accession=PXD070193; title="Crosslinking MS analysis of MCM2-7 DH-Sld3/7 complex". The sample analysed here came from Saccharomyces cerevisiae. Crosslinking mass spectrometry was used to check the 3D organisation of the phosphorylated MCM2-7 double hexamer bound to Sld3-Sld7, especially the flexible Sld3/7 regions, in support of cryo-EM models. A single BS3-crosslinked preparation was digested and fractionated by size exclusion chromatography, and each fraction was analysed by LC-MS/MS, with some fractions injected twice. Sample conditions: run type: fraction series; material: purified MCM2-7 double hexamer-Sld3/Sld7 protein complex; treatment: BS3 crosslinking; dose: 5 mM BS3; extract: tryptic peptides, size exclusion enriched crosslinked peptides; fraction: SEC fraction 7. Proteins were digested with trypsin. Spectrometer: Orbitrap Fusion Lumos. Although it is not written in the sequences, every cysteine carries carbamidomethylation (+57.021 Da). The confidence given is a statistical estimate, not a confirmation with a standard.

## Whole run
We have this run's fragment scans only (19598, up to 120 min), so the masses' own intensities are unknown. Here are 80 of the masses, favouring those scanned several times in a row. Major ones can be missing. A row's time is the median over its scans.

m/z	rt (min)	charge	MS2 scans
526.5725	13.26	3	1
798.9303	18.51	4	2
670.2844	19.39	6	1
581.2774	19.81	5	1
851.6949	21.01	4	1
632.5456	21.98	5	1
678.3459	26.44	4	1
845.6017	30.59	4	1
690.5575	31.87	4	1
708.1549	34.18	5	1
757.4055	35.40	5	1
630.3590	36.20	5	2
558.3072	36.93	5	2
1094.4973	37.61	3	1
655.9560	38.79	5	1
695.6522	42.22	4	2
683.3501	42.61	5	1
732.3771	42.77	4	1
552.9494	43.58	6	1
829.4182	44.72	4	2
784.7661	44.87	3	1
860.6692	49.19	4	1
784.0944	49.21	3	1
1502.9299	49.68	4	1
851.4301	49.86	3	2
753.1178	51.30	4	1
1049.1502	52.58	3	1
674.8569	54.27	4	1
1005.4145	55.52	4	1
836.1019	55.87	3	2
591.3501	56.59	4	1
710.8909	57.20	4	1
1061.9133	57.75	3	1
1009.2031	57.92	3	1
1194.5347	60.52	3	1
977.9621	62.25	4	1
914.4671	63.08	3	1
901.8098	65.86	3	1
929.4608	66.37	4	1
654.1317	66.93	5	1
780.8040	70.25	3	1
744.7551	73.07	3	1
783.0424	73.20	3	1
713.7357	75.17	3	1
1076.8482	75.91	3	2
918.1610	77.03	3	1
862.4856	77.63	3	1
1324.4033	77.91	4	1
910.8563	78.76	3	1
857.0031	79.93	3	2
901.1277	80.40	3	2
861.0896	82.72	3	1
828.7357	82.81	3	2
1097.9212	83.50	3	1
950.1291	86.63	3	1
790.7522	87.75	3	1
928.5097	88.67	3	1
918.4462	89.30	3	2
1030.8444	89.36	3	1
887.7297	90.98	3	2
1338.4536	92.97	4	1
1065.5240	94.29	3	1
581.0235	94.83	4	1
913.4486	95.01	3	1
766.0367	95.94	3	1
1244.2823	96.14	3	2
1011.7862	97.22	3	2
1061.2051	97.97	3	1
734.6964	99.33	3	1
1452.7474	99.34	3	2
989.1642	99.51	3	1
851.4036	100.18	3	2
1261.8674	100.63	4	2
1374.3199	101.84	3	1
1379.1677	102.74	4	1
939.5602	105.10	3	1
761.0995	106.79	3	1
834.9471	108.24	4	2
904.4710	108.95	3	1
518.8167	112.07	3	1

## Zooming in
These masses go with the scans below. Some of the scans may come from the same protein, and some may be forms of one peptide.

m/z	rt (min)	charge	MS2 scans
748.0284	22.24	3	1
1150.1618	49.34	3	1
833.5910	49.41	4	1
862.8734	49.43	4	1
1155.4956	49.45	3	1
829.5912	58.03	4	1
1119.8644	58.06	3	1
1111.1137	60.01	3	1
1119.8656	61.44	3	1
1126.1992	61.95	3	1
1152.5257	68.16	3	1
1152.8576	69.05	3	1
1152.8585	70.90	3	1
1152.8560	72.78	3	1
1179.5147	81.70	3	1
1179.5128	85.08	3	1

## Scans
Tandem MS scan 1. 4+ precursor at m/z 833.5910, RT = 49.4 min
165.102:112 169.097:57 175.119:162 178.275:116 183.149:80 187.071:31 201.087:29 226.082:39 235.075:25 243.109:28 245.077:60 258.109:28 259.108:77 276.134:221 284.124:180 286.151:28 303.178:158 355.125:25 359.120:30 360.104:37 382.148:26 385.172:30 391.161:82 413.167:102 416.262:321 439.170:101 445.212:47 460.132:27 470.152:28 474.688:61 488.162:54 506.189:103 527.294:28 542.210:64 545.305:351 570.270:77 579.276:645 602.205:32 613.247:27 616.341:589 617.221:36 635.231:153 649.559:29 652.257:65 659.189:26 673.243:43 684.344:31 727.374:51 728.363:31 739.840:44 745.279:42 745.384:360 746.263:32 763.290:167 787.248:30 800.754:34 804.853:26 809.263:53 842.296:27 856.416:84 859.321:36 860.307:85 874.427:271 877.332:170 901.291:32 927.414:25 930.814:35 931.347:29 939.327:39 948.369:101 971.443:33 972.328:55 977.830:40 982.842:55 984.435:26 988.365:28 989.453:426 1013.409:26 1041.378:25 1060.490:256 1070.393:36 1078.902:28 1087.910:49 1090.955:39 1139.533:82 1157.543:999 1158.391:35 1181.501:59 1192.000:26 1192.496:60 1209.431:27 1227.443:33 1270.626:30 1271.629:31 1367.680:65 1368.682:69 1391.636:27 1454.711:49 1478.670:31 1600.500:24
Plausible peptides:
#1 FQDDEQNAGEDDNDIM[+15.9949]SPLPADEEAELQR, carrying an aluminium ion in place of three protons (+23.958 Da) at an undetermined site (confidence 0.90)
Fragment matches: internal PA (169.097) | y1 (175.119) | internal GE (187.071) | internal EA (201.087) | internal M[+15.9949]S (235.075) | internal QN (243.109) | internal DE (245.077) | internal EQ (258.109) | b2-NH3 (259.108) | b2 (276.134) | internal PAD (284.124) | y2-NH3 (286.151) | y2 (303.178) | internal QDD (359.120) | internal DDE (360.104) | b3 (391.161) | internal PADE (413.167) | y3 (416.262) | internal IM[+15.9949]SP (445.212) | internal QDDE (488.162) | b4 (506.189) | y4-H2O (527.294) | internal PADEE (542.210) | y4 (545.305) | y10-H2O++ (570.270) | y10++ (579.276) | internal PADEEA (613.247) | y5 (616.341) | b5-H2O (617.221) | b5 (635.231) | y12++ (684.344) | y6-H2O (727.374) | y6-NH3 (728.363) | b6-H2O (745.279) | y6 (745.384) | b6-NH3 (746.263) | b6 (763.290) | y7-H2O (856.416) | b7-H2O (859.321) | b7-NH3 (860.307) | y7 (874.427) | b7 (877.332) | y16++ (927.414) | b8-NH3 (931.347) | b8 (948.369) | y8-H2O (971.443) | y17++ (984.435) | b9-NH3 (988.365) | y8 (989.453) | y9 (1060.490) | y19-NH3++ (1090.955) | y10-H2O (1139.533) | y10 (1157.543) | y21++ (1192.496) | y11 (1270.626) | y11 iso1 (1271.629) | y12 (1367.680) | y12 iso1 (1368.682) | y13 (1454.711) | b14-NH3 (1600.500)

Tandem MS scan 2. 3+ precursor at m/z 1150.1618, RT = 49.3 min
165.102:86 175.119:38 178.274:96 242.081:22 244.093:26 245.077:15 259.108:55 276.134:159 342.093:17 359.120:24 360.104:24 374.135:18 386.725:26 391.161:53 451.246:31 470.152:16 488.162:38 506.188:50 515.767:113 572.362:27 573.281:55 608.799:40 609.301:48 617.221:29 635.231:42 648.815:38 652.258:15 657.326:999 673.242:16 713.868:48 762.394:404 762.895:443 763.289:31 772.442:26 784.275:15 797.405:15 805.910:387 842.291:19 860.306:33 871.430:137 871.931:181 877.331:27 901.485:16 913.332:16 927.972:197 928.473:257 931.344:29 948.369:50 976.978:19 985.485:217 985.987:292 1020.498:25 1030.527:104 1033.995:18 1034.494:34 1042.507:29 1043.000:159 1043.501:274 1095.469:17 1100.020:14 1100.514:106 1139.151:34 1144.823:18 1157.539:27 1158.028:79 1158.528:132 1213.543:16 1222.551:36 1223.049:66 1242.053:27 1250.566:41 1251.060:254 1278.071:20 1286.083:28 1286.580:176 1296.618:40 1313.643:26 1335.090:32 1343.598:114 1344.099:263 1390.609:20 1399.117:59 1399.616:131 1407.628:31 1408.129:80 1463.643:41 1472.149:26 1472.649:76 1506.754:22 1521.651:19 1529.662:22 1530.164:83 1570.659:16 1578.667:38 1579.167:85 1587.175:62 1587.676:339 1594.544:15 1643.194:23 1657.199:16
Compared with scan 1, the neutral mass is about 117.13 Da heavier. Shared peaks include scan 1's b2, b3, b4, b5, b6, b7, b8 and y1. Shifted by that mass, divided by the ion's charge: that scan's y17++ to 1043.000 (y18++ here), y21++ to 1251.060 (y22++ here).
Plausible peptides:
#1 FQDDEQNAGEDDN[+0.9840]DIMSPLPADEEAELQRR (confidence 0.98)
Fragment matches: y1 (175.119) | internal QD (244.093) | internal DE (245.077) | b2-NH3 (259.108) | b2 (276.134) | internal DDE-H2O (342.093) | internal QDD (359.120) | internal DDE (360.104) | b3-NH3 (374.135) | y6++ (386.725) | b3 (391.161) | y7++ (451.246) | internal QDDE (488.162) | b4 (506.188) | y8++ (515.767) | y4 (572.362) | y9++ (573.281) | y10++ (608.799) | y10++ iso1 (609.301) | b5-H2O (617.221) | b5 (635.231) | y11-NH3++ (648.815) | y11++ (657.326) | y12++ (713.868) | y13++ (762.394) | y13++ iso1 (762.895) | b6 (763.289) | y6 (772.442) | y14++ (805.910) | b7-NH3 (860.306) | y15++ (871.430) | y15++ iso1 (871.931) | b7 (877.331) | y7 (901.485) | y16++ (927.972) | y16++ iso1 (928.473) | b8-NH3 (931.344) | b8 (948.369) | y17-NH3++ (976.978) | y17++ (985.485) | y17++ iso1 (985.987) | y8 (1030.527) | y18-H2O++ (1033.995) | y18-NH3++ (1034.494) | y18++ (1043.000) | y18++ iso1 (1043.501) | y19++ (1100.514) | y20++ (1158.028) | y20++ iso1 (1158.528) | y21-H2O++ (1213.543) | y21++ (1222.551) | y21++ iso1 (1223.049) | y22-H2O++ (1242.053) | y22++ (1251.060) | y23-NH3++ (1278.071) | y23++ (1286.580) | y11-NH3 (1296.618) | y11 (1313.643) | y24-NH3++ (1335.090) | y24++ (1343.598) | y24++ iso1 (1344.099) | y25-NH3++ (1399.117) | y25-NH3++ iso1 (1399.616) | y25++ (1407.628) | y25++ iso1 (1408.129) | y26-NH3++ (1463.643) | y26++ (1472.149) | y26++ iso1 (1472.649) | y13-NH3 (1506.754) | y27++ (1529.662) | y28-NH3++ (1578.667) | y28-NH3++ iso1 (1579.167) | y28++ (1587.175) | b14 (1594.544)

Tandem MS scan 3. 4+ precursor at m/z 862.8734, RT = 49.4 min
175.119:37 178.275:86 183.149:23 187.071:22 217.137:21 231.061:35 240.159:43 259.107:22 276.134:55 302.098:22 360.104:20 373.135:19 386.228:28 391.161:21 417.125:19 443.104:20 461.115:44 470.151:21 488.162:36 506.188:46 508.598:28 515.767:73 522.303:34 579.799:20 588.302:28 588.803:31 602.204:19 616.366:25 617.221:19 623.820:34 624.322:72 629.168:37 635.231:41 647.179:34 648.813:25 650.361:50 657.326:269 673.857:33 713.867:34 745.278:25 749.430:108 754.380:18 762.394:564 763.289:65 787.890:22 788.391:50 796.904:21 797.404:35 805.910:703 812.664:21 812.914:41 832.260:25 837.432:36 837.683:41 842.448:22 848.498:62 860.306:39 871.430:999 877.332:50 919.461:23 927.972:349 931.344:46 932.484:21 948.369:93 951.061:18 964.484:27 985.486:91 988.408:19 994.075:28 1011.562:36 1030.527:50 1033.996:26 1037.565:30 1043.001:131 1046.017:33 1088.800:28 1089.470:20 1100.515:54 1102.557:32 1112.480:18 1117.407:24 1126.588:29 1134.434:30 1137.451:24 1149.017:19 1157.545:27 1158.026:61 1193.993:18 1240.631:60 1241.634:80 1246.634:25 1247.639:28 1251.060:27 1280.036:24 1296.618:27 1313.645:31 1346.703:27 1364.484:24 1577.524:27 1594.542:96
The same neutral mass as scan 2, at another charge and at about the same time. Shared peaks include scan 2's y14++, y15++, y16++, y17++, y18++, y19++, y20++ and y22++.
Plausible peptides:
#1 FQDDEQNAGEDDN[+0.9840]DIMSPLPADEEAELQRR (confidence 0.99)
Fragment matches: y1 (175.119) | internal GE (187.071) | internal DD (231.061) | b2-NH3 (259.107) | b2 (276.134) | internal GED (302.098) | internal DDE (360.104) | internal DEQ (373.135) | b3 (391.161) | internal GEDD (417.125) | internal DDN[+0.9840]D (461.115) | internal QDDE (488.162) | b4 (506.188) | y13+++ (508.598) | y8++ (515.767) | b5-H2O (617.221) | b5 (635.231) | y11-NH3++ (648.813) | y11++ (657.326) | y12++ (713.867) | b6-H2O (745.278) | y13++ (762.394) | b6 (763.289) | y14-H2O++ (796.904) | y14-NH3++ (797.404) | y14++ (805.910) | b7-NH3 (860.306) | y15++ (871.430) | b7 (877.332) | y16-NH3++ (919.461) | y16++ (927.972) | b8-NH3 (931.344) | b8 (948.369) | y17++ (985.486) | y8 (1030.527) | y18-H2O++ (1033.996) | y18++ (1043.001) | y19++ (1100.515) | b10-NH3 (1117.407) | b10 (1134.434) | y20-H2O++ (1149.017) | y20++ (1158.026) | y22++ (1251.060) | y11-NH3 (1296.618) | y11 (1313.645) | b12 (1364.484) | b14-NH3 (1577.524) | b14 (1594.542)

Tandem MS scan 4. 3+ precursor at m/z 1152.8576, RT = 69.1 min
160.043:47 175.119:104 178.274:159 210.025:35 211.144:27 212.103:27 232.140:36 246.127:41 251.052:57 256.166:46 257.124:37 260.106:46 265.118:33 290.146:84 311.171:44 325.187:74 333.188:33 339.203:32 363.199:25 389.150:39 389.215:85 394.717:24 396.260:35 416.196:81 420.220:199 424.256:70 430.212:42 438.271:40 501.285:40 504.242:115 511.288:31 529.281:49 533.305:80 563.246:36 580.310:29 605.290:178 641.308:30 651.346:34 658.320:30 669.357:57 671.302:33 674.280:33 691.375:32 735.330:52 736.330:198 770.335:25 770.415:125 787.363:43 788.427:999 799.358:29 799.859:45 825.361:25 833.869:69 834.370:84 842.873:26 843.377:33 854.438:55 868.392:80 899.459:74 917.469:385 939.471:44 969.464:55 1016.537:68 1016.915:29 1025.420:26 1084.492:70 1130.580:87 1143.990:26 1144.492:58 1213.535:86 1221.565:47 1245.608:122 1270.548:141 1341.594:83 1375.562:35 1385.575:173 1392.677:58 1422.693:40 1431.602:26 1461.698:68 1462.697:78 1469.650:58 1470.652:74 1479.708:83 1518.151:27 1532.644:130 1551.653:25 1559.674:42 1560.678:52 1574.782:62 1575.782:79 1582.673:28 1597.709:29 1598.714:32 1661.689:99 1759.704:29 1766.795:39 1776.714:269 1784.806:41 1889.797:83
Plausible peptides:
#1 LPNVSSAGQDDEQQQSVIS[+79.9663]FDNVEPGTISTGR at M+1 (confidence 0.90)
#2 LPNVSSAGQDDEQQQS[+79.9663]VISFDNVEPGTISTGR at M+1 (confidence 0.05)
Fragment matches under the best match: y1 (175.119) | b2 (211.144) | internal PN (212.103) | y2 (232.140) | internal QQ (257.124) | internal PNV (311.171) | b3 (325.187) | y3 (333.188) | y8++ (394.717) | a4 (396.260) | y4 (420.220) | b4 (424.256) | b5 (511.288) | y5 (533.305) | b6-H2O (580.310) | b7-H2O (651.346) | b7 (669.357) | y7 (691.375) | y8-H2O (770.415) | y8 (788.427) | b9 (854.438) | y9-H2O (899.459) | y9 (917.469) | b10 (969.464) | y10 (1016.537) | b11 (1084.492) | y11 (1130.580) | b12 (1213.535) | y12 (1245.608) | b13 (1341.594) | y13 (1392.677) | y14-H3PO4 (1461.698) | y14-H3PO4 iso1 (1462.697) | b14 (1469.650) | b14 iso1 (1470.652) | y14 (1559.674) | y14 iso1 (1560.678) | y15-H3PO4 (1574.782) | y15-H3PO4 iso1 (1575.782) | b15 (1597.709) | b15 iso1 (1598.714) | b17-NH3 (1766.795)

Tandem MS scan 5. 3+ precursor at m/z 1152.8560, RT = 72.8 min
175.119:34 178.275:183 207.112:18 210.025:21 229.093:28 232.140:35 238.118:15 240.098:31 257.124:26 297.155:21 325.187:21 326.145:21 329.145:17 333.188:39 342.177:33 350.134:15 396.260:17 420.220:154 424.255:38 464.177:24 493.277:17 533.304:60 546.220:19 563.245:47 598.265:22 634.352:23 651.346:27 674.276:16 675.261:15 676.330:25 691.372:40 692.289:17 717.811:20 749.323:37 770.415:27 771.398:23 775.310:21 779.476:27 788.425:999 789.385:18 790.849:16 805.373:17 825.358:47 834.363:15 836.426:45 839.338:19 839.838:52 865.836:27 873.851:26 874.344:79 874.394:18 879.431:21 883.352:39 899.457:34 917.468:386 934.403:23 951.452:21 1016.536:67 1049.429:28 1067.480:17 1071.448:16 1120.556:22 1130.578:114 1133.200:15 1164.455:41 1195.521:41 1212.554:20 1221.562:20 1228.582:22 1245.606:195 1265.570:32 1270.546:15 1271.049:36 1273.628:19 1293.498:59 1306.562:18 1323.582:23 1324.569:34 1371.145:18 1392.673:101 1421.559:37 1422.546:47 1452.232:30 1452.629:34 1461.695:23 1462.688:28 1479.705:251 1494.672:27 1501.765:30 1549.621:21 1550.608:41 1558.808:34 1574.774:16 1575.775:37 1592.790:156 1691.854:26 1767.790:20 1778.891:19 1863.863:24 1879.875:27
Plausible peptides:
#1 LPNVSS[+79.9663]AGQDDEQ[+0.9840]QQSVISFDNVEPGTISTGR (confidence 0.35)
#2 LPNVSS[+79.9663]AGQDDEQQ[+0.9840]QSVISFDNVEPGTISTGR (confidence 0.30)
#3 LPNVSS[+79.9663]AGQDDEQQQ[+0.9840]SVISFDNVEPGTISTGR (confidence 0.10)
#4 LPNVS[+79.9663]SAGQDDEQQQSVISFDNVEPGTISTGR at M+1 (confidence 0.10)
Fragment matches under the best match: y1 (175.119) | y2 (232.140) | internal QQ (257.124) | b3 (325.187) | internal DNV (329.145) | y3 (333.188) | internal SFD (350.134) | a4 (396.260) | y4 (420.220) | b4 (424.255) | internal SFDN (464.177) | b5-H2O (493.277) | y5 (533.304) | y6 (634.352) | b7-H3PO4 (651.346) | y7 (691.372) | b7 (749.323) | y8-H2O (770.415) | y8-NH3 (771.398) | y8 (788.425) | b9-H3PO4 (836.426) | y9-H2O (899.457) | y9 (917.468) | b9 (934.403) | b10-H3PO4 (951.452) | y10 (1016.536) | b10 (1049.429) | y11 (1130.578) | b11 (1164.455) | b12-H3PO4 (1195.521) | y12-NH3 (1228.582) | y12 (1245.606) | b12 (1293.498) | b13-H3PO4 (1324.569) | y13 (1392.673) | b13 (1422.546) | b14-H3PO4 (1452.629) | y14-H2O (1461.695) | y14-NH3 (1462.688) | y14 (1479.705) | b14 (1550.608) | y15-H2O (1574.774) | y15-NH3 (1575.775) | y15 (1592.790) | y16 (1691.854) | y17 (1778.891) | b18-H3PO4 (1879.875)

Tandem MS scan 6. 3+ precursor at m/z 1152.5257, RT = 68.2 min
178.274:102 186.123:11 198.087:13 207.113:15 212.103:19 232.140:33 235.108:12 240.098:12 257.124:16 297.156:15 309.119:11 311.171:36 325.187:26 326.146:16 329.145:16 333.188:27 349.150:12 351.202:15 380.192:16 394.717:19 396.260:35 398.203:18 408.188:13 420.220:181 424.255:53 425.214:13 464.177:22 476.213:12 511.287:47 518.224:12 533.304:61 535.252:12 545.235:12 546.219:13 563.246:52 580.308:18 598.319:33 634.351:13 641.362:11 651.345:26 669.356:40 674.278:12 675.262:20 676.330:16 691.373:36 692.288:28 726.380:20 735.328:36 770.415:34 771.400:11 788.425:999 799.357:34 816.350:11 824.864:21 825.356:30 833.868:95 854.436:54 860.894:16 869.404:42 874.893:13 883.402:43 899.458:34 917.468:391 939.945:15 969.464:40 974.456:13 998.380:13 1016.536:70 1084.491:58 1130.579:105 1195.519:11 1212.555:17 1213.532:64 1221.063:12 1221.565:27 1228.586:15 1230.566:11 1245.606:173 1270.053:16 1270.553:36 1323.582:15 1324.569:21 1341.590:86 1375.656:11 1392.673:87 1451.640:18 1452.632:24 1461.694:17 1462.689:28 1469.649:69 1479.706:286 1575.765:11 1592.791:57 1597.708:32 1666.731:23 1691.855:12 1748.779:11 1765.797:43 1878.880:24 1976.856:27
Plausible peptides:
#1 LPNVSSAGQDDEQQQS[+79.9663]VISFDNVEPGTISTGR (confidence 0.95)
Fragment matches: internal SF-CO (207.113) | internal PN (212.103) | y2 (232.140) | internal SF (235.108) | internal QQ (257.124) | internal PNV (311.171) | b3 (325.187) | internal DNV (329.145) | y3 (333.188) | y8++ (394.717) | a4 (396.260) | internal PNVS (398.203) | y4 (420.220) | b4 (424.255) | internal SFDN (464.177) | internal FDNV (476.213) | b5 (511.287) | y5 (533.304) | b6-H2O (580.308) | b6 (598.319) | y6 (634.351) | a7 (641.362) | b7-H2O (651.345) | b7 (669.356) | y7 (691.373) | b8 (726.380) | y8-H2O (770.415) | y8-NH3 (771.400) | y8 (788.425) | b9 (854.436) | y9-H2O (899.458) | y9 (917.468) | b10 (969.464) | y10 (1016.536) | b11 (1084.491) | y11 (1130.579) | b12-H2O (1195.519) | b12 (1213.532) | y12-NH3 (1228.586) | y12 (1245.606) | b13-H2O (1323.582) | b13-NH3 (1324.569) | b13 (1341.590) | y13-NH3 (1375.656) | y13 (1392.673) | b14-H2O (1451.640) | b14-NH3 (1452.632) | y14-H2O (1461.694) | y14-NH3 (1462.689) | b14 (1469.649) | y14 (1479.706) | y15-NH3 (1575.765) | y15 (1592.791) | b15 (1597.708) | b16-H3PO4 (1666.731) | y16 (1691.855) | b17-H3PO4 (1765.797) | b18-H3PO4 (1878.880) | b18 (1976.856)

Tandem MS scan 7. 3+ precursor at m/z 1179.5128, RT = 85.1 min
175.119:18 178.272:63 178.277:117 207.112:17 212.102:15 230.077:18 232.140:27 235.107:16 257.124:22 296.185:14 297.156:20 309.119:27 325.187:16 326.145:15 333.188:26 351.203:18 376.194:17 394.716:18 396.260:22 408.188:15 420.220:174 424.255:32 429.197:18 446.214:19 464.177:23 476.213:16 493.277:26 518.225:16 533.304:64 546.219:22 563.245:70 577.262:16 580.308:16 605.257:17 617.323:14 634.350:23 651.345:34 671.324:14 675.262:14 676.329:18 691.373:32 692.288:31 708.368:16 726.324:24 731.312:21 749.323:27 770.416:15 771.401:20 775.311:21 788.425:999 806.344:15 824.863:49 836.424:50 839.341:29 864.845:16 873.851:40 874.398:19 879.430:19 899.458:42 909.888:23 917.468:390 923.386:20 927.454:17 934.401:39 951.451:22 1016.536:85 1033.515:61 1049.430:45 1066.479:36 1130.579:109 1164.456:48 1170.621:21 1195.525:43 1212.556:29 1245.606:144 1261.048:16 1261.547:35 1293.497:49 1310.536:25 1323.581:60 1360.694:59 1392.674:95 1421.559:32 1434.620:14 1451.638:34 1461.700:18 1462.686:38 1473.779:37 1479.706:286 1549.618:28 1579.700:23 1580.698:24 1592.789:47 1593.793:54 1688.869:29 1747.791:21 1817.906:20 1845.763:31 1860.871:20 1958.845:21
Plausible peptides:
#1 LPNVS[+79.9663]SAGQDDEQQQS[+79.9663]VISFDNVEPGTISTGR at M+1 (confidence 0.75)
#2 LPNVSS[+79.9663]AGQDDEQQQS[+79.9663]VISFDNVEPGTISTGR at M+1 (confidence 0.20)
#3 PLNVS[+79.9663]SAGQDDEQQQS[+79.9663]VISFDNVEPGTISTGR at M+1 (confidence 0.05)
Fragment matches under the best match: y1 (175.119) | internal SF-CO (207.112) | internal PN (212.102) | internal DN (230.077) | y2 (232.140) | internal SF (235.107) | internal QQ (257.124) | b3 (325.187) | y3 (333.188) | y8++ (394.716) | a4 (396.260) | y4 (420.220) | b4 (424.255) | internal SFDN (464.177) | internal FDNV (476.213) | b5-H3PO4 (493.277) | y5 (533.304) | b6-H3PO4 (580.308) | y6-NH3 (617.323) | y6 (634.350) | b7-H3PO4 (651.345) | y7 (691.373) | b8-H3PO4 (708.368) | b7-H2O (731.312) | b7 (749.323) | y8-H2O (770.416) | y8-NH3 (771.401) | y8 (788.425) | b8 (806.344) | b9-H3PO4 (836.424) | y9-H2O (899.458) | y9 (917.468) | b9 (934.401) | b10-H3PO4 (951.451) | y10 (1016.536) | b10 (1049.430) | b11-H3PO4 (1066.479) | y11 (1130.579) | b11 (1164.456) | b12-H3PO4 (1195.525) | y12 (1245.606) | b12 (1293.497) | b13-H3PO4 (1323.581) | y13 (1392.674) | b13 (1421.559) | b14-H3PO4 (1451.638) | y14-H2O (1461.700) | y14-NH3 (1462.686) | y14 (1479.706) | b14 (1549.618) | b15-H3PO4 (1579.700) | b15-H3PO4 iso1 (1580.698) | y15 (1592.789) | y15 iso1 (1593.793) | b17-H3PO4 (1845.763) | b18-H3PO4 (1958.845)

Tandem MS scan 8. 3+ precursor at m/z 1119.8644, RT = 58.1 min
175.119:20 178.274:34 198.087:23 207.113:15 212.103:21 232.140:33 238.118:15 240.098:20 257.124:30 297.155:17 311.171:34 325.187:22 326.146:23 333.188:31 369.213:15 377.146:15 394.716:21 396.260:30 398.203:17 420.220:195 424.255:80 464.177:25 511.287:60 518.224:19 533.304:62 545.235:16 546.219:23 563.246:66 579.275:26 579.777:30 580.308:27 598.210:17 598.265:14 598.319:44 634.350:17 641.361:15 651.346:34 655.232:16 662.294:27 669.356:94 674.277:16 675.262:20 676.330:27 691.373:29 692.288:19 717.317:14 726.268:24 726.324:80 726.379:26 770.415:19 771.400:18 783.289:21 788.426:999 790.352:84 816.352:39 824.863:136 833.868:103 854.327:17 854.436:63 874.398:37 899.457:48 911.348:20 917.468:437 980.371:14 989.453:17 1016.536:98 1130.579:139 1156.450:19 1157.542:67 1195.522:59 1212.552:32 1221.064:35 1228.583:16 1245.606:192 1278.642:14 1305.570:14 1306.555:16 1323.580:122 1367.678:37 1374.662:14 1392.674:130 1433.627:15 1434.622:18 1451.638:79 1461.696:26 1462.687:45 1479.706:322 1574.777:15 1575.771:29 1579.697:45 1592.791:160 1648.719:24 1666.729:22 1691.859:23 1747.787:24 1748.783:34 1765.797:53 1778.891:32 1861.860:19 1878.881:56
Plausible peptides:
#1 LPNVSSAGQD[-18.0106]DEQQQSVISFDNVEPGTISTGR (confidence 0.35)
#2 LPNVSSAGQDD[-18.0106]EQQQSVISFDNVEPGTISTGR (confidence 0.35)
#3 LPNVSSAGQDDE[-18.0106]QQQSVISFDNVEPGTISTGR (confidence 0.20)
Fragment matches under the best match: y1 (175.119) | internal PN (212.103) | y2 (232.140) | internal QQ (257.124) | internal PNV (311.171) | b3 (325.187) | y3 (333.188) | internal PGTI (369.213) | internal FDN (377.146) | y8++ (394.716) | a4 (396.260) | internal PNVS (398.203) | y4 (420.220) | b4 (424.255) | internal SFDN (464.177) | b5 (511.287) | y5 (533.304) | b6-H2O (580.308) | b6 (598.319) | y6 (634.350) | a7 (641.361) | b7-H2O (651.346) | b7 (669.356) | y7 (691.373) | b8 (726.379) | y8-H2O (770.415) | y8-NH3 (771.400) | y8 (788.426) | b9 (854.436) | y9-H2O (899.457) | y9 (917.468) | y10 (1016.536) | y11 (1130.579) | b12 (1195.522) | y12-NH3 (1228.583) | y12 (1245.606) | b13-H2O (1305.570) | b13-NH3 (1306.555) | b13 (1323.580) | y13-H2O (1374.662) | y13 (1392.674) | b14-H2O (1433.627) | b14-NH3 (1434.622) | b14 (1451.638) | y14-H2O (1461.696) | y14-NH3 (1462.687) | y14 (1479.706) | y15-H2O (1574.777) | y15-NH3 (1575.771) | b15 (1579.697) | y15 (1592.791) | b16-H2O (1648.719) | b16 (1666.729) | y16 (1691.859) | b17-H2O (1747.787) | b17-NH3 (1748.783) | b17 (1765.797) | y17 (1778.891) | b18-NH3 (1861.860) | b18 (1878.881)

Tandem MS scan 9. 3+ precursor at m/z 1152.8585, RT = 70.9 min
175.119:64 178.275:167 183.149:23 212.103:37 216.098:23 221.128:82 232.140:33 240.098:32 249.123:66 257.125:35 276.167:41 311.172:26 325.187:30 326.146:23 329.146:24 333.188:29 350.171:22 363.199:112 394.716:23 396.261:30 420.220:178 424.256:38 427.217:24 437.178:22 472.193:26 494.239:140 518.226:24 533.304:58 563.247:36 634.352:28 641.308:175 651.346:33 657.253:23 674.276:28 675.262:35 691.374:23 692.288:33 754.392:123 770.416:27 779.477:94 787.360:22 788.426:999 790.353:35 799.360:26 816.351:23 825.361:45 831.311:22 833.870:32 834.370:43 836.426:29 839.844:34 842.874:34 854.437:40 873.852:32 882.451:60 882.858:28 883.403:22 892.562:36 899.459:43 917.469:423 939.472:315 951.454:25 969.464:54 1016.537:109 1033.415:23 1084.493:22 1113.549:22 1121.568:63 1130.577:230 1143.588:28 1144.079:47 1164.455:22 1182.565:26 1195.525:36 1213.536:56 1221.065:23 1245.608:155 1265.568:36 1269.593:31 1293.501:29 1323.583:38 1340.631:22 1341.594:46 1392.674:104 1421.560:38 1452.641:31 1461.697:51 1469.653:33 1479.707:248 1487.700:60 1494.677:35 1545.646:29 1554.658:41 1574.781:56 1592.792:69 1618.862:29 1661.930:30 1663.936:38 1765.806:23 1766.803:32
Plausible peptides:
#1 LPNVSSAGQDDEQQQS[+79.9663]VISFDNVEPGTISTGR at M+1 (confidence 0.98)
Fragment matches: y1 (175.119) | a2 (183.149) | internal PN (212.103) | internal SAG (216.098) | y2 (232.140) | internal QQ (257.125) | internal PNV (311.172) | b3 (325.187) | internal DNV (329.146) | y3 (333.188) | y8++ (394.716) | a4 (396.261) | y4 (420.220) | b4 (424.256) | y5 (533.304) | y6 (634.352) | b7-H2O (651.346) | y7 (691.374) | y8-H2O (770.416) | y8 (788.426) | b9-H2O (836.426) | b9 (854.437) | y9-H2O (899.459) | y9 (917.469) | b10-H2O (951.454) | b10 (969.464) | y10 (1016.537) | b11 (1084.493) | y11-NH3 (1113.549) | y11 (1130.577) | b12-H2O (1195.525) | b12 (1213.536) | y12 (1245.608) | b13-H2O (1323.583) | b13 (1341.594) | y13 (1392.674) | y14-H2O (1461.697) | b14 (1469.653) | y14 (1479.707) | y15-H2O (1574.781) | y15 (1592.792) | b17-H3PO4 (1765.806) | b17-H3PO4 iso1 (1766.803)

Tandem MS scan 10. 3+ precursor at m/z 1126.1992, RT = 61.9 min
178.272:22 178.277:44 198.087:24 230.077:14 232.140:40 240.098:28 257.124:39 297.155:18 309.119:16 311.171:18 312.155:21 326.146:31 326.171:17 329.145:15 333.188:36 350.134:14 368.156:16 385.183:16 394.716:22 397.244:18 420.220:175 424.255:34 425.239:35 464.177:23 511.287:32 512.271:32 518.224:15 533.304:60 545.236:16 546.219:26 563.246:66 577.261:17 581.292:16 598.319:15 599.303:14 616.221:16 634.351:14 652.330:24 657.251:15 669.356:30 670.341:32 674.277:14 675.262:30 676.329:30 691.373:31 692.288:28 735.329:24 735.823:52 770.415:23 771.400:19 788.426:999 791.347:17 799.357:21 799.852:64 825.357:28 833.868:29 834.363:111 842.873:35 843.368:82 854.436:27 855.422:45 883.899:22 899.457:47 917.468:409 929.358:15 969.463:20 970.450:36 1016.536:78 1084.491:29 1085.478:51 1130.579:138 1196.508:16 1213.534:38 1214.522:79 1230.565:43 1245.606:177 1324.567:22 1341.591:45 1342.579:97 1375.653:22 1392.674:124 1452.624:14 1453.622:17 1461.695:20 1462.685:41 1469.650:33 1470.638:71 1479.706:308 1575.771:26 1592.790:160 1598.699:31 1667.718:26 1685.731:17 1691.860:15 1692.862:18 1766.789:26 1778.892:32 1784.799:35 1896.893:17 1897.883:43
Relative to scan 6, this peptide measures about 78.98 Da lighter. Shared peaks include scan 6's y9, y10, y11, y12, y13, y14, y15 and y16. Shifted by that mass: scan 6's b18 to 1897.883.
Plausible peptides:
#1 LPN[+0.9840]VSSAGQDDEQQQSVISFDNVEPGTISTGR (confidence 0.95)
Fragment matches: internal DN (230.077) | y2 (232.140) | internal QQ (257.124) | internal PN[+0.9840]V (312.155) | b3 (326.171) | internal DNV (329.145) | y3 (333.188) | internal SFD (350.134) | internal QQQ (385.183) | y8++ (394.716) | a4 (397.244) | y4 (420.220) | b4 (425.239) | internal SFDN (464.177) | b5 (512.271) | y5 (533.304) | b6-H2O (581.292) | b6 (599.303) | y6 (634.351) | b7-H2O (652.330) | b7 (670.341) | y7 (691.373) | y8-H2O (770.415) | y8-NH3 (771.400) | y8 (788.426) | b9 (855.422) | y9-H2O (899.457) | y9 (917.468) | b10 (970.450) | y10 (1016.536) | b11 (1085.478) | y11 (1130.579) | b12-H2O (1196.508) | b12 (1214.522) | y12 (1245.606) | b13-H2O (1324.567) | b13 (1342.579) | y13-NH3 (1375.653) | y13 (1392.674) | b14-H2O (1452.624) | b14-H2O iso1 (1453.622) | y14-H2O (1461.695) | y14-NH3 (1462.685) | b14 (1470.638) | y14 (1479.706) | y15-NH3 (1575.771) | y15 (1592.790) | b15 (1598.699) | b16-H2O (1667.718) | b16 (1685.731) | y16 (1691.860) | y16 iso1 (1692.862) | b17-H2O (1766.789) | y17 (1778.892) | b17 (1784.799) | b18 (1897.883)

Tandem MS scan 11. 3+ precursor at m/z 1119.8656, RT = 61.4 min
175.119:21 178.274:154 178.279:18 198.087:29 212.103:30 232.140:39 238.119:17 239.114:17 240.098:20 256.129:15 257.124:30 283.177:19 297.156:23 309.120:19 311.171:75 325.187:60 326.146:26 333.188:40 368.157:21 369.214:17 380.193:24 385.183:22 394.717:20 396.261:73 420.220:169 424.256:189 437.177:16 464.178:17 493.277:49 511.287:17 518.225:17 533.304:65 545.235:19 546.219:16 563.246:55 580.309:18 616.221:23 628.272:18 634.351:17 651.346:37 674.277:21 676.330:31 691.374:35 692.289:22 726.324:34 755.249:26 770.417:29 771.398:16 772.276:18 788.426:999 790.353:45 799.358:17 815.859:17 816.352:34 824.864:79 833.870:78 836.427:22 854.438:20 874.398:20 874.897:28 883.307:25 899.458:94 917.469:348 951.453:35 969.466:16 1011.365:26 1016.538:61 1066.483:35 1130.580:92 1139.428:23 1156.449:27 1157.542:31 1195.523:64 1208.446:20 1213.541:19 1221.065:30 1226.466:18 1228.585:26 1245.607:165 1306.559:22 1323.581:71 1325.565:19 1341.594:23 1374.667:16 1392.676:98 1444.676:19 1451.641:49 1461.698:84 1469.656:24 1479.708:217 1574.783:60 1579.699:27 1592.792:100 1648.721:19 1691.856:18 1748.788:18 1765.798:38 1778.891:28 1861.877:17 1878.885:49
Plausible peptides: no reliable match

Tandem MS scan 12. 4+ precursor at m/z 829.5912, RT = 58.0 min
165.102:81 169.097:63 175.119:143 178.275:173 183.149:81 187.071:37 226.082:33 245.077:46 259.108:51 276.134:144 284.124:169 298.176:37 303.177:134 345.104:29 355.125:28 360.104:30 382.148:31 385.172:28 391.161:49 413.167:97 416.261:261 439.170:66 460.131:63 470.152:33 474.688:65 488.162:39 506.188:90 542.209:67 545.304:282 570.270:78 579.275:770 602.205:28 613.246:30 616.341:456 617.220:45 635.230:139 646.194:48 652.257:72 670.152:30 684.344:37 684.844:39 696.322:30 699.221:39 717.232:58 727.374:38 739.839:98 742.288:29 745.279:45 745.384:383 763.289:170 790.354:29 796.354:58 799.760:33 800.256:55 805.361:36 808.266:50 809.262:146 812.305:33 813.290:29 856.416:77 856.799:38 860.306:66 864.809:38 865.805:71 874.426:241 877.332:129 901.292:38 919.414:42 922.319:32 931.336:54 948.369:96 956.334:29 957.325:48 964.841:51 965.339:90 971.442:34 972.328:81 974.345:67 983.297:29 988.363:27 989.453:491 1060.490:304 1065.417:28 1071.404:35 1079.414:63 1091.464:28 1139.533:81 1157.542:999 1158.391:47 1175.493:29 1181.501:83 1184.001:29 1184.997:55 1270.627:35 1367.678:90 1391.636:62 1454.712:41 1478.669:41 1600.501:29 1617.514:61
Relative to scan 1, this peptide measures about 16.00 Da lighter. Shared peaks include that scan's y8, y9, y10, y10++, y11, y12, y12++ and y13. Moved by the same mass, divided by the ion's charge: scan 1's y16++ to 919.414.
Plausible peptides:
#1 FQDDEQNAGEDDNDIMSPLPADEEAELQR plus an aluminium ion in place of three protons (+23.958 Da), site not determined (confidence 0.90)
Fragment matches: internal PA (169.097) | y1 (175.119) | internal GE (187.071) | internal DE (245.077) | b2-NH3 (259.108) | b2 (276.134) | internal PAD (284.124) | internal SPL (298.176) | y2 (303.177) | internal DDN (345.104) | internal DDE (360.104) | b3 (391.161) | internal PADE (413.167) | y3 (416.261) | internal QDDE (488.162) | b4 (506.188) | internal PADEE (542.209) | y4 (545.304) | y10-H2O++ (570.270) | y10++ (579.275) | internal PADEEA (613.246) | y5 (616.341) | b5-H2O (617.220) | b5 (635.230) | y12++ (684.344) | y12++ iso1 (684.844) | y6-H2O (727.374) | b6-H2O (745.279) | y6 (745.384) | b6 (763.289) | y7-H2O (856.416) | b7-NH3 (860.306) | y7 (874.426) | b7 (877.332) | y16++ (919.414) | b8-NH3 (931.336) | b8 (948.369) | y8-H2O (971.442) | b9-NH3 (988.363) | y8 (989.453) | y9 (1060.490) | y19++ (1091.464) | y10-H2O (1139.533) | y10 (1157.542) | y21-H2O++ (1175.493) | y11 (1270.627) | y12 (1367.678) | y13 (1454.712) | b14-NH3 (1600.501) | b14 (1617.514)

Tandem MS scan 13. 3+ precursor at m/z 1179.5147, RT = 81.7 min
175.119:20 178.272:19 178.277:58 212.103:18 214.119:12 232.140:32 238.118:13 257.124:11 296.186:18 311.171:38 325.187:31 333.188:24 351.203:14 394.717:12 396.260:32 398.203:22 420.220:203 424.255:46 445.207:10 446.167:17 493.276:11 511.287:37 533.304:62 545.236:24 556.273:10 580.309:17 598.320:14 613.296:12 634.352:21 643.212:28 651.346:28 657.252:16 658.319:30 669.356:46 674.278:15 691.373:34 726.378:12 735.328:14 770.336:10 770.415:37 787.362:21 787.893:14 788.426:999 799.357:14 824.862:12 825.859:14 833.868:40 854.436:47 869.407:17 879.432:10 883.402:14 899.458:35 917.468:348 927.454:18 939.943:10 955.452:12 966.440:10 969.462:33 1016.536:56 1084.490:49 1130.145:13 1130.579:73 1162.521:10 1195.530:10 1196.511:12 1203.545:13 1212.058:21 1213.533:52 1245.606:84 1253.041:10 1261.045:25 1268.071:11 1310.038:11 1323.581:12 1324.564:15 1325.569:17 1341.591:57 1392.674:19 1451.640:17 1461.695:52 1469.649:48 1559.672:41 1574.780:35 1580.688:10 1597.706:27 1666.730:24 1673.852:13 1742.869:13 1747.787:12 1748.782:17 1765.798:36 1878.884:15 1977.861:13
Plausible peptides:
#1 LPNVSSAGQDDEQQQS[+79.9663]VIS[+79.9663]FDNVEPGTISTGR at M+1 (confidence 0.98)
Fragment matches: y1 (175.119) | internal PN (212.103) | internal NV (214.119) | y2 (232.140) | internal QQ (257.124) | internal PNV (311.171) | b3 (325.187) | y3 (333.188) | y8++ (394.717) | a4 (396.260) | internal PNVS (398.203) | y4 (420.220) | b4 (424.255) | b5-H2O (493.276) | b5 (511.287) | y5 (533.304) | internal PNVSSA (556.273) | b6-H2O (580.309) | b6 (598.320) | y6 (634.352) | b7-H2O (651.346) | b7 (669.356) | y7 (691.373) | b8 (726.378) | y8-H2O (770.415) | y15-H3PO4++ (787.893) | y8 (788.426) | b9 (854.436) | y9-H2O (899.458) | y9 (917.468) | b10 (969.462) | y10 (1016.536) | b11 (1084.490) | y11 (1130.579) | b12-H2O (1195.530) | b12-NH3 (1196.511) | b12 (1213.533) | y12 (1245.606) | b13-H2O (1323.581) | b13-NH3 (1324.564) | b13-NH3 iso1 (1325.569) | b13 (1341.591) | y13 (1392.674) | b14-H2O (1451.640) | y14-H3PO4 (1461.695) | b14 (1469.649) | y14 (1559.672) | y15-H3PO4 (1574.780) | b15-NH3 (1580.688) | b15 (1597.706) | b16-H3PO4 (1666.730) | y16-H3PO4 (1673.852) | b17-H3PO4 (1765.798) | b18-H3PO4 (1878.884)

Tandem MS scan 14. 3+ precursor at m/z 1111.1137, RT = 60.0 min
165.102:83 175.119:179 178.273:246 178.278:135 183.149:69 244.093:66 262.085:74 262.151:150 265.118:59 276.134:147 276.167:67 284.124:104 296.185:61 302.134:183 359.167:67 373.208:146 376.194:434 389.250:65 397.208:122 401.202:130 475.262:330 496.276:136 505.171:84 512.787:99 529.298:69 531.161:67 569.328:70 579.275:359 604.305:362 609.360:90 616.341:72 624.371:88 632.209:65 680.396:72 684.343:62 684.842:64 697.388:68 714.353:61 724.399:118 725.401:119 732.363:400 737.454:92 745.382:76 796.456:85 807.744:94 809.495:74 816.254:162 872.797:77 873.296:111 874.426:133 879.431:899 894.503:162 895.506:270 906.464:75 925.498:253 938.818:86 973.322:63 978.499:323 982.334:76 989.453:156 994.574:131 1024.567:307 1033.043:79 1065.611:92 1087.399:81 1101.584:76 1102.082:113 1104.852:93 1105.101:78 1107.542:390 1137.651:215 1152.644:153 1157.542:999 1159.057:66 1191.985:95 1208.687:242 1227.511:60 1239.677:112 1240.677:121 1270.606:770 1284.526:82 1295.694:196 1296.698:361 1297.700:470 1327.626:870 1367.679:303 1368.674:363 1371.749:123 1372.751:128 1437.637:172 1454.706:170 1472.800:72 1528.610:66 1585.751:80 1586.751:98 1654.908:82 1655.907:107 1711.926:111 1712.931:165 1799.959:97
Plausible peptides:
#1 FQDDEQNAGEDDNDIM[+15.9949]SPLPADEEAELQR + an aluminium ion in place of three protons (+23.958 Da) (site open) (confidence 0.40)
Fragment matches: y1 (175.119) | b2 (276.134) | internal PAD (284.124) | internal LPAD (397.208) | y10++ (579.275) | y5 (616.341) | y12++ (684.343) | y12++ iso1 (684.842) | y6 (745.382) | y7 (874.426) | y8 (989.453) | y10 (1157.542) | y12 (1367.679) | y12 iso1 (1368.674) | y13 (1454.706) | y27++ (1528.610)

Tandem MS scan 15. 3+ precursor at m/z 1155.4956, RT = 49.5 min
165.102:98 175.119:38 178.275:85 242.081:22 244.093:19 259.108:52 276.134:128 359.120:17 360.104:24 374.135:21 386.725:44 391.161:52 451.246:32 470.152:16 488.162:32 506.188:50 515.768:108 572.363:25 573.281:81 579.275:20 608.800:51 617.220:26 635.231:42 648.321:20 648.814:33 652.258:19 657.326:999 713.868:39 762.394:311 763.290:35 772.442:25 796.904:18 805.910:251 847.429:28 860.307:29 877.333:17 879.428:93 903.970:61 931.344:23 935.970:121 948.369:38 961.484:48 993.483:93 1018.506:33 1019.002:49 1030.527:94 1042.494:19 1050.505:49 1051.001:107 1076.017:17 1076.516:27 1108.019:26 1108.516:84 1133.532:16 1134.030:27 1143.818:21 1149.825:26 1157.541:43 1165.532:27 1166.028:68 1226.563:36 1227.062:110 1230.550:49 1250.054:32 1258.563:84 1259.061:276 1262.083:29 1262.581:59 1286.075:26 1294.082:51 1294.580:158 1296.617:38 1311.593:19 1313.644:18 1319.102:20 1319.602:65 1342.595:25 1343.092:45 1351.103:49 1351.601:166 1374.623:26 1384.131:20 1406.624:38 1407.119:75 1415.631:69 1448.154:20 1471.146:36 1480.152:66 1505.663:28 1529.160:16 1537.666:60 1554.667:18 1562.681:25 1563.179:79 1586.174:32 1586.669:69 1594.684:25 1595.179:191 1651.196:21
Relative to scan 3, the neutral mass is about 16.00 Da heavier. The peaks in common include scan 3's y1, y8, y8++, y11, y11++, y12++, y13++ and y14++. Moved by the same mass, divided by the ion's charge: that scan's y15++ to 879.428, y16++ to 935.970, y17++ to 993.483, y18++ to 1051.001, y19++ to 1108.516.
Plausible peptides:
#1 FQDDEQNAGEDDN[+0.9840]DIM[+15.9949]SPLPADEEAELQRR (confidence 0.95)
Fragment matches: y1 (175.119) | internal QD (244.093) | b2-NH3 (259.108) | b2 (276.134) | internal QDD (359.120) | internal DDE (360.104) | b3-NH3 (374.135) | y6++ (386.725) | b3 (391.161) | y7++ (451.246) | internal QDDE (488.162) | b4 (506.188) | y8++ (515.768) | y4 (572.363) | y9++ (573.281) | y10++ (608.800) | b5-H2O (617.220) | b5 (635.231) | y11-H2O++ (648.321) | y11-NH3++ (648.814) | y11++ (657.326) | y12++ (713.868) | y13++ (762.394) | b6 (763.290) | y6 (772.442) | y14-H2O++ (796.904) | y14++ (805.910) | y15-CH4SO++ (847.429) | b7-NH3 (860.307) | b7 (877.333) | y15++ (879.428) | y16-CH4SO++ (903.970) | b8-NH3 (931.344) | y16++ (935.970) | b8 (948.369) | y17-CH4SO++ (961.484) | y17++ (993.483) | y18-CH4SO++ (1019.002) | y8 (1030.527) | y18-NH3++ (1042.494) | y18++ (1051.001) | y19-CH4SO++ (1076.516) | y19++ (1108.516) | y20-CH4SO++ (1134.030) | p-NH3+++ (1149.825) | y20++ (1166.028) | y22-CH4SO++ (1227.062) | y21++ (1230.550) | y22-H2O++ (1250.054) | y22++ (1259.061) | y23-CH4SO++ (1262.581) | y23++ (1294.580) | y11-NH3 (1296.617) | y11 (1313.644) | y24-CH4SO++ (1319.602) | y24-H2O++ (1342.595) | y24-NH3++ (1343.092) | y24++ (1351.601) | y25-H2O++ (1406.624) | y25-NH3++ (1407.119) | y25++ (1415.631) | y26-CH4SO++ (1448.154) | y26-H2O++ (1471.146) | y26++ (1480.152) | y27-CH4SO++ (1505.663) | y27-NH3++ (1529.160) | y27++ (1537.666) | y28-CH4SO++ (1563.179) | y28-H2O++ (1586.174) | y28-NH3++ (1586.669) | y28++ (1595.179)

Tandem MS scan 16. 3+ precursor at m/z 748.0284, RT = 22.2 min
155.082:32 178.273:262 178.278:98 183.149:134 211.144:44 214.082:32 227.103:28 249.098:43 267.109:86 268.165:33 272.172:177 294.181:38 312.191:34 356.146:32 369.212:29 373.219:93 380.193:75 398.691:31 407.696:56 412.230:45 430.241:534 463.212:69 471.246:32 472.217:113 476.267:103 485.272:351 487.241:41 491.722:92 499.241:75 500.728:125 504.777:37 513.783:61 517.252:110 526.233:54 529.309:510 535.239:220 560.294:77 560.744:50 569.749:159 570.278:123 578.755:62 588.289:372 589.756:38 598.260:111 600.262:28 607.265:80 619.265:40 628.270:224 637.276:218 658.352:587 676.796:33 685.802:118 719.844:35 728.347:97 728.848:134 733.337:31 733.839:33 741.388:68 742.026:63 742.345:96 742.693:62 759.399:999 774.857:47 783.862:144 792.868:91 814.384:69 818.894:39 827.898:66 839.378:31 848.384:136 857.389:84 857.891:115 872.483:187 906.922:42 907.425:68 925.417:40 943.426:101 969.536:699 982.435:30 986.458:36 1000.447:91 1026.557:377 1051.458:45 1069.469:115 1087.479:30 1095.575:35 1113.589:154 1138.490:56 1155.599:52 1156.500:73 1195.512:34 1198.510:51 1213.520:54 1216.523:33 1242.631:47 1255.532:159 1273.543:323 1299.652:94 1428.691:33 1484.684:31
Plausible peptides: none found

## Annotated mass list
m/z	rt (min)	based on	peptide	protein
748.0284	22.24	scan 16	unassigned	-
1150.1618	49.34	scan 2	FQDDEQNAGEDDN[+0.9840]DIMSPLPADEEAELQRR	MCM3
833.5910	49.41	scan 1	FQDDEQNAGEDDNDIM[+15.9949]SPLPADEEAELQR plus an aluminium ion in place of three protons (+23.958 Da), site not determined	MCM3
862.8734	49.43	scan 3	FQDDEQNAGEDDN[+0.9840]DIMSPLPADEEAELQRR	MCM3
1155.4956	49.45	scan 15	FQDDEQNAGEDDN[+0.9840]DIM[+15.9949]SPLPADEEAELQRR	MCM3
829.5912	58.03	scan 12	FQDDEQNAGEDDNDIMSPLPADEEAELQR with an aluminium ion in place of three protons (+23.958 Da); the site is not settled	MCM3
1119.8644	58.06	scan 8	LPNVSSAGQD[-18.0106]DEQQQSVISFDNVEPGTISTGR (site uncertain)	MCM3
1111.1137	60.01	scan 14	FQDDEQNAGEDDNDIM[+15.9949]SPLPADEEAELQR with an aluminium ion in place of three protons (+23.958 Da) (unlocalised) (only a guess)	MCM3, if the peptide is right
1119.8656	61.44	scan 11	unassigned	-
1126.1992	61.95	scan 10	LPN[+0.9840]VSSAGQDDEQQQSVISFDNVEPGTISTGR	MCM3
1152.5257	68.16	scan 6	LPNVSSAGQDDEQQQS[+79.9663]VISFDNVEPGTISTGR	MCM3
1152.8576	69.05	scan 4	LPNVSSAGQDDEQQQSVIS[+79.9663]FDNVEPGTISTGR at M+1 (site uncertain)	MCM3
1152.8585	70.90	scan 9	LPNVSSAGQDDEQQQS[+79.9663]VISFDNVEPGTISTGR at M+1	MCM3
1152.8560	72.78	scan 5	LPNVSS[+79.9663]AGQDDEQ[+0.9840]QQSVISFDNVEPGTISTGR (modification uncertain)	MCM3
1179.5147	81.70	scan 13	LPNVSSAGQDDEQQQS[+79.9663]VIS[+79.9663]FDNVEPGTISTGR at M+1	MCM3
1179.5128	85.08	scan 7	LPNVS[+79.9663]SAGQDDEQQQS[+79.9663]VISFDNVEPGTISTGR at M+1 (site uncertain)	MCM3

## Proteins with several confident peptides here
- Scans 1, 2, 3, 4, 5, 6, 7, 8, 9, 10, 12, 13 and 15: 3 peptides of DNA replication licensing factor MCM3 (MCM3, P24279). These scans cover residues 808-837 and 871-902 of its 971 residues. Scan 14 may belong here too.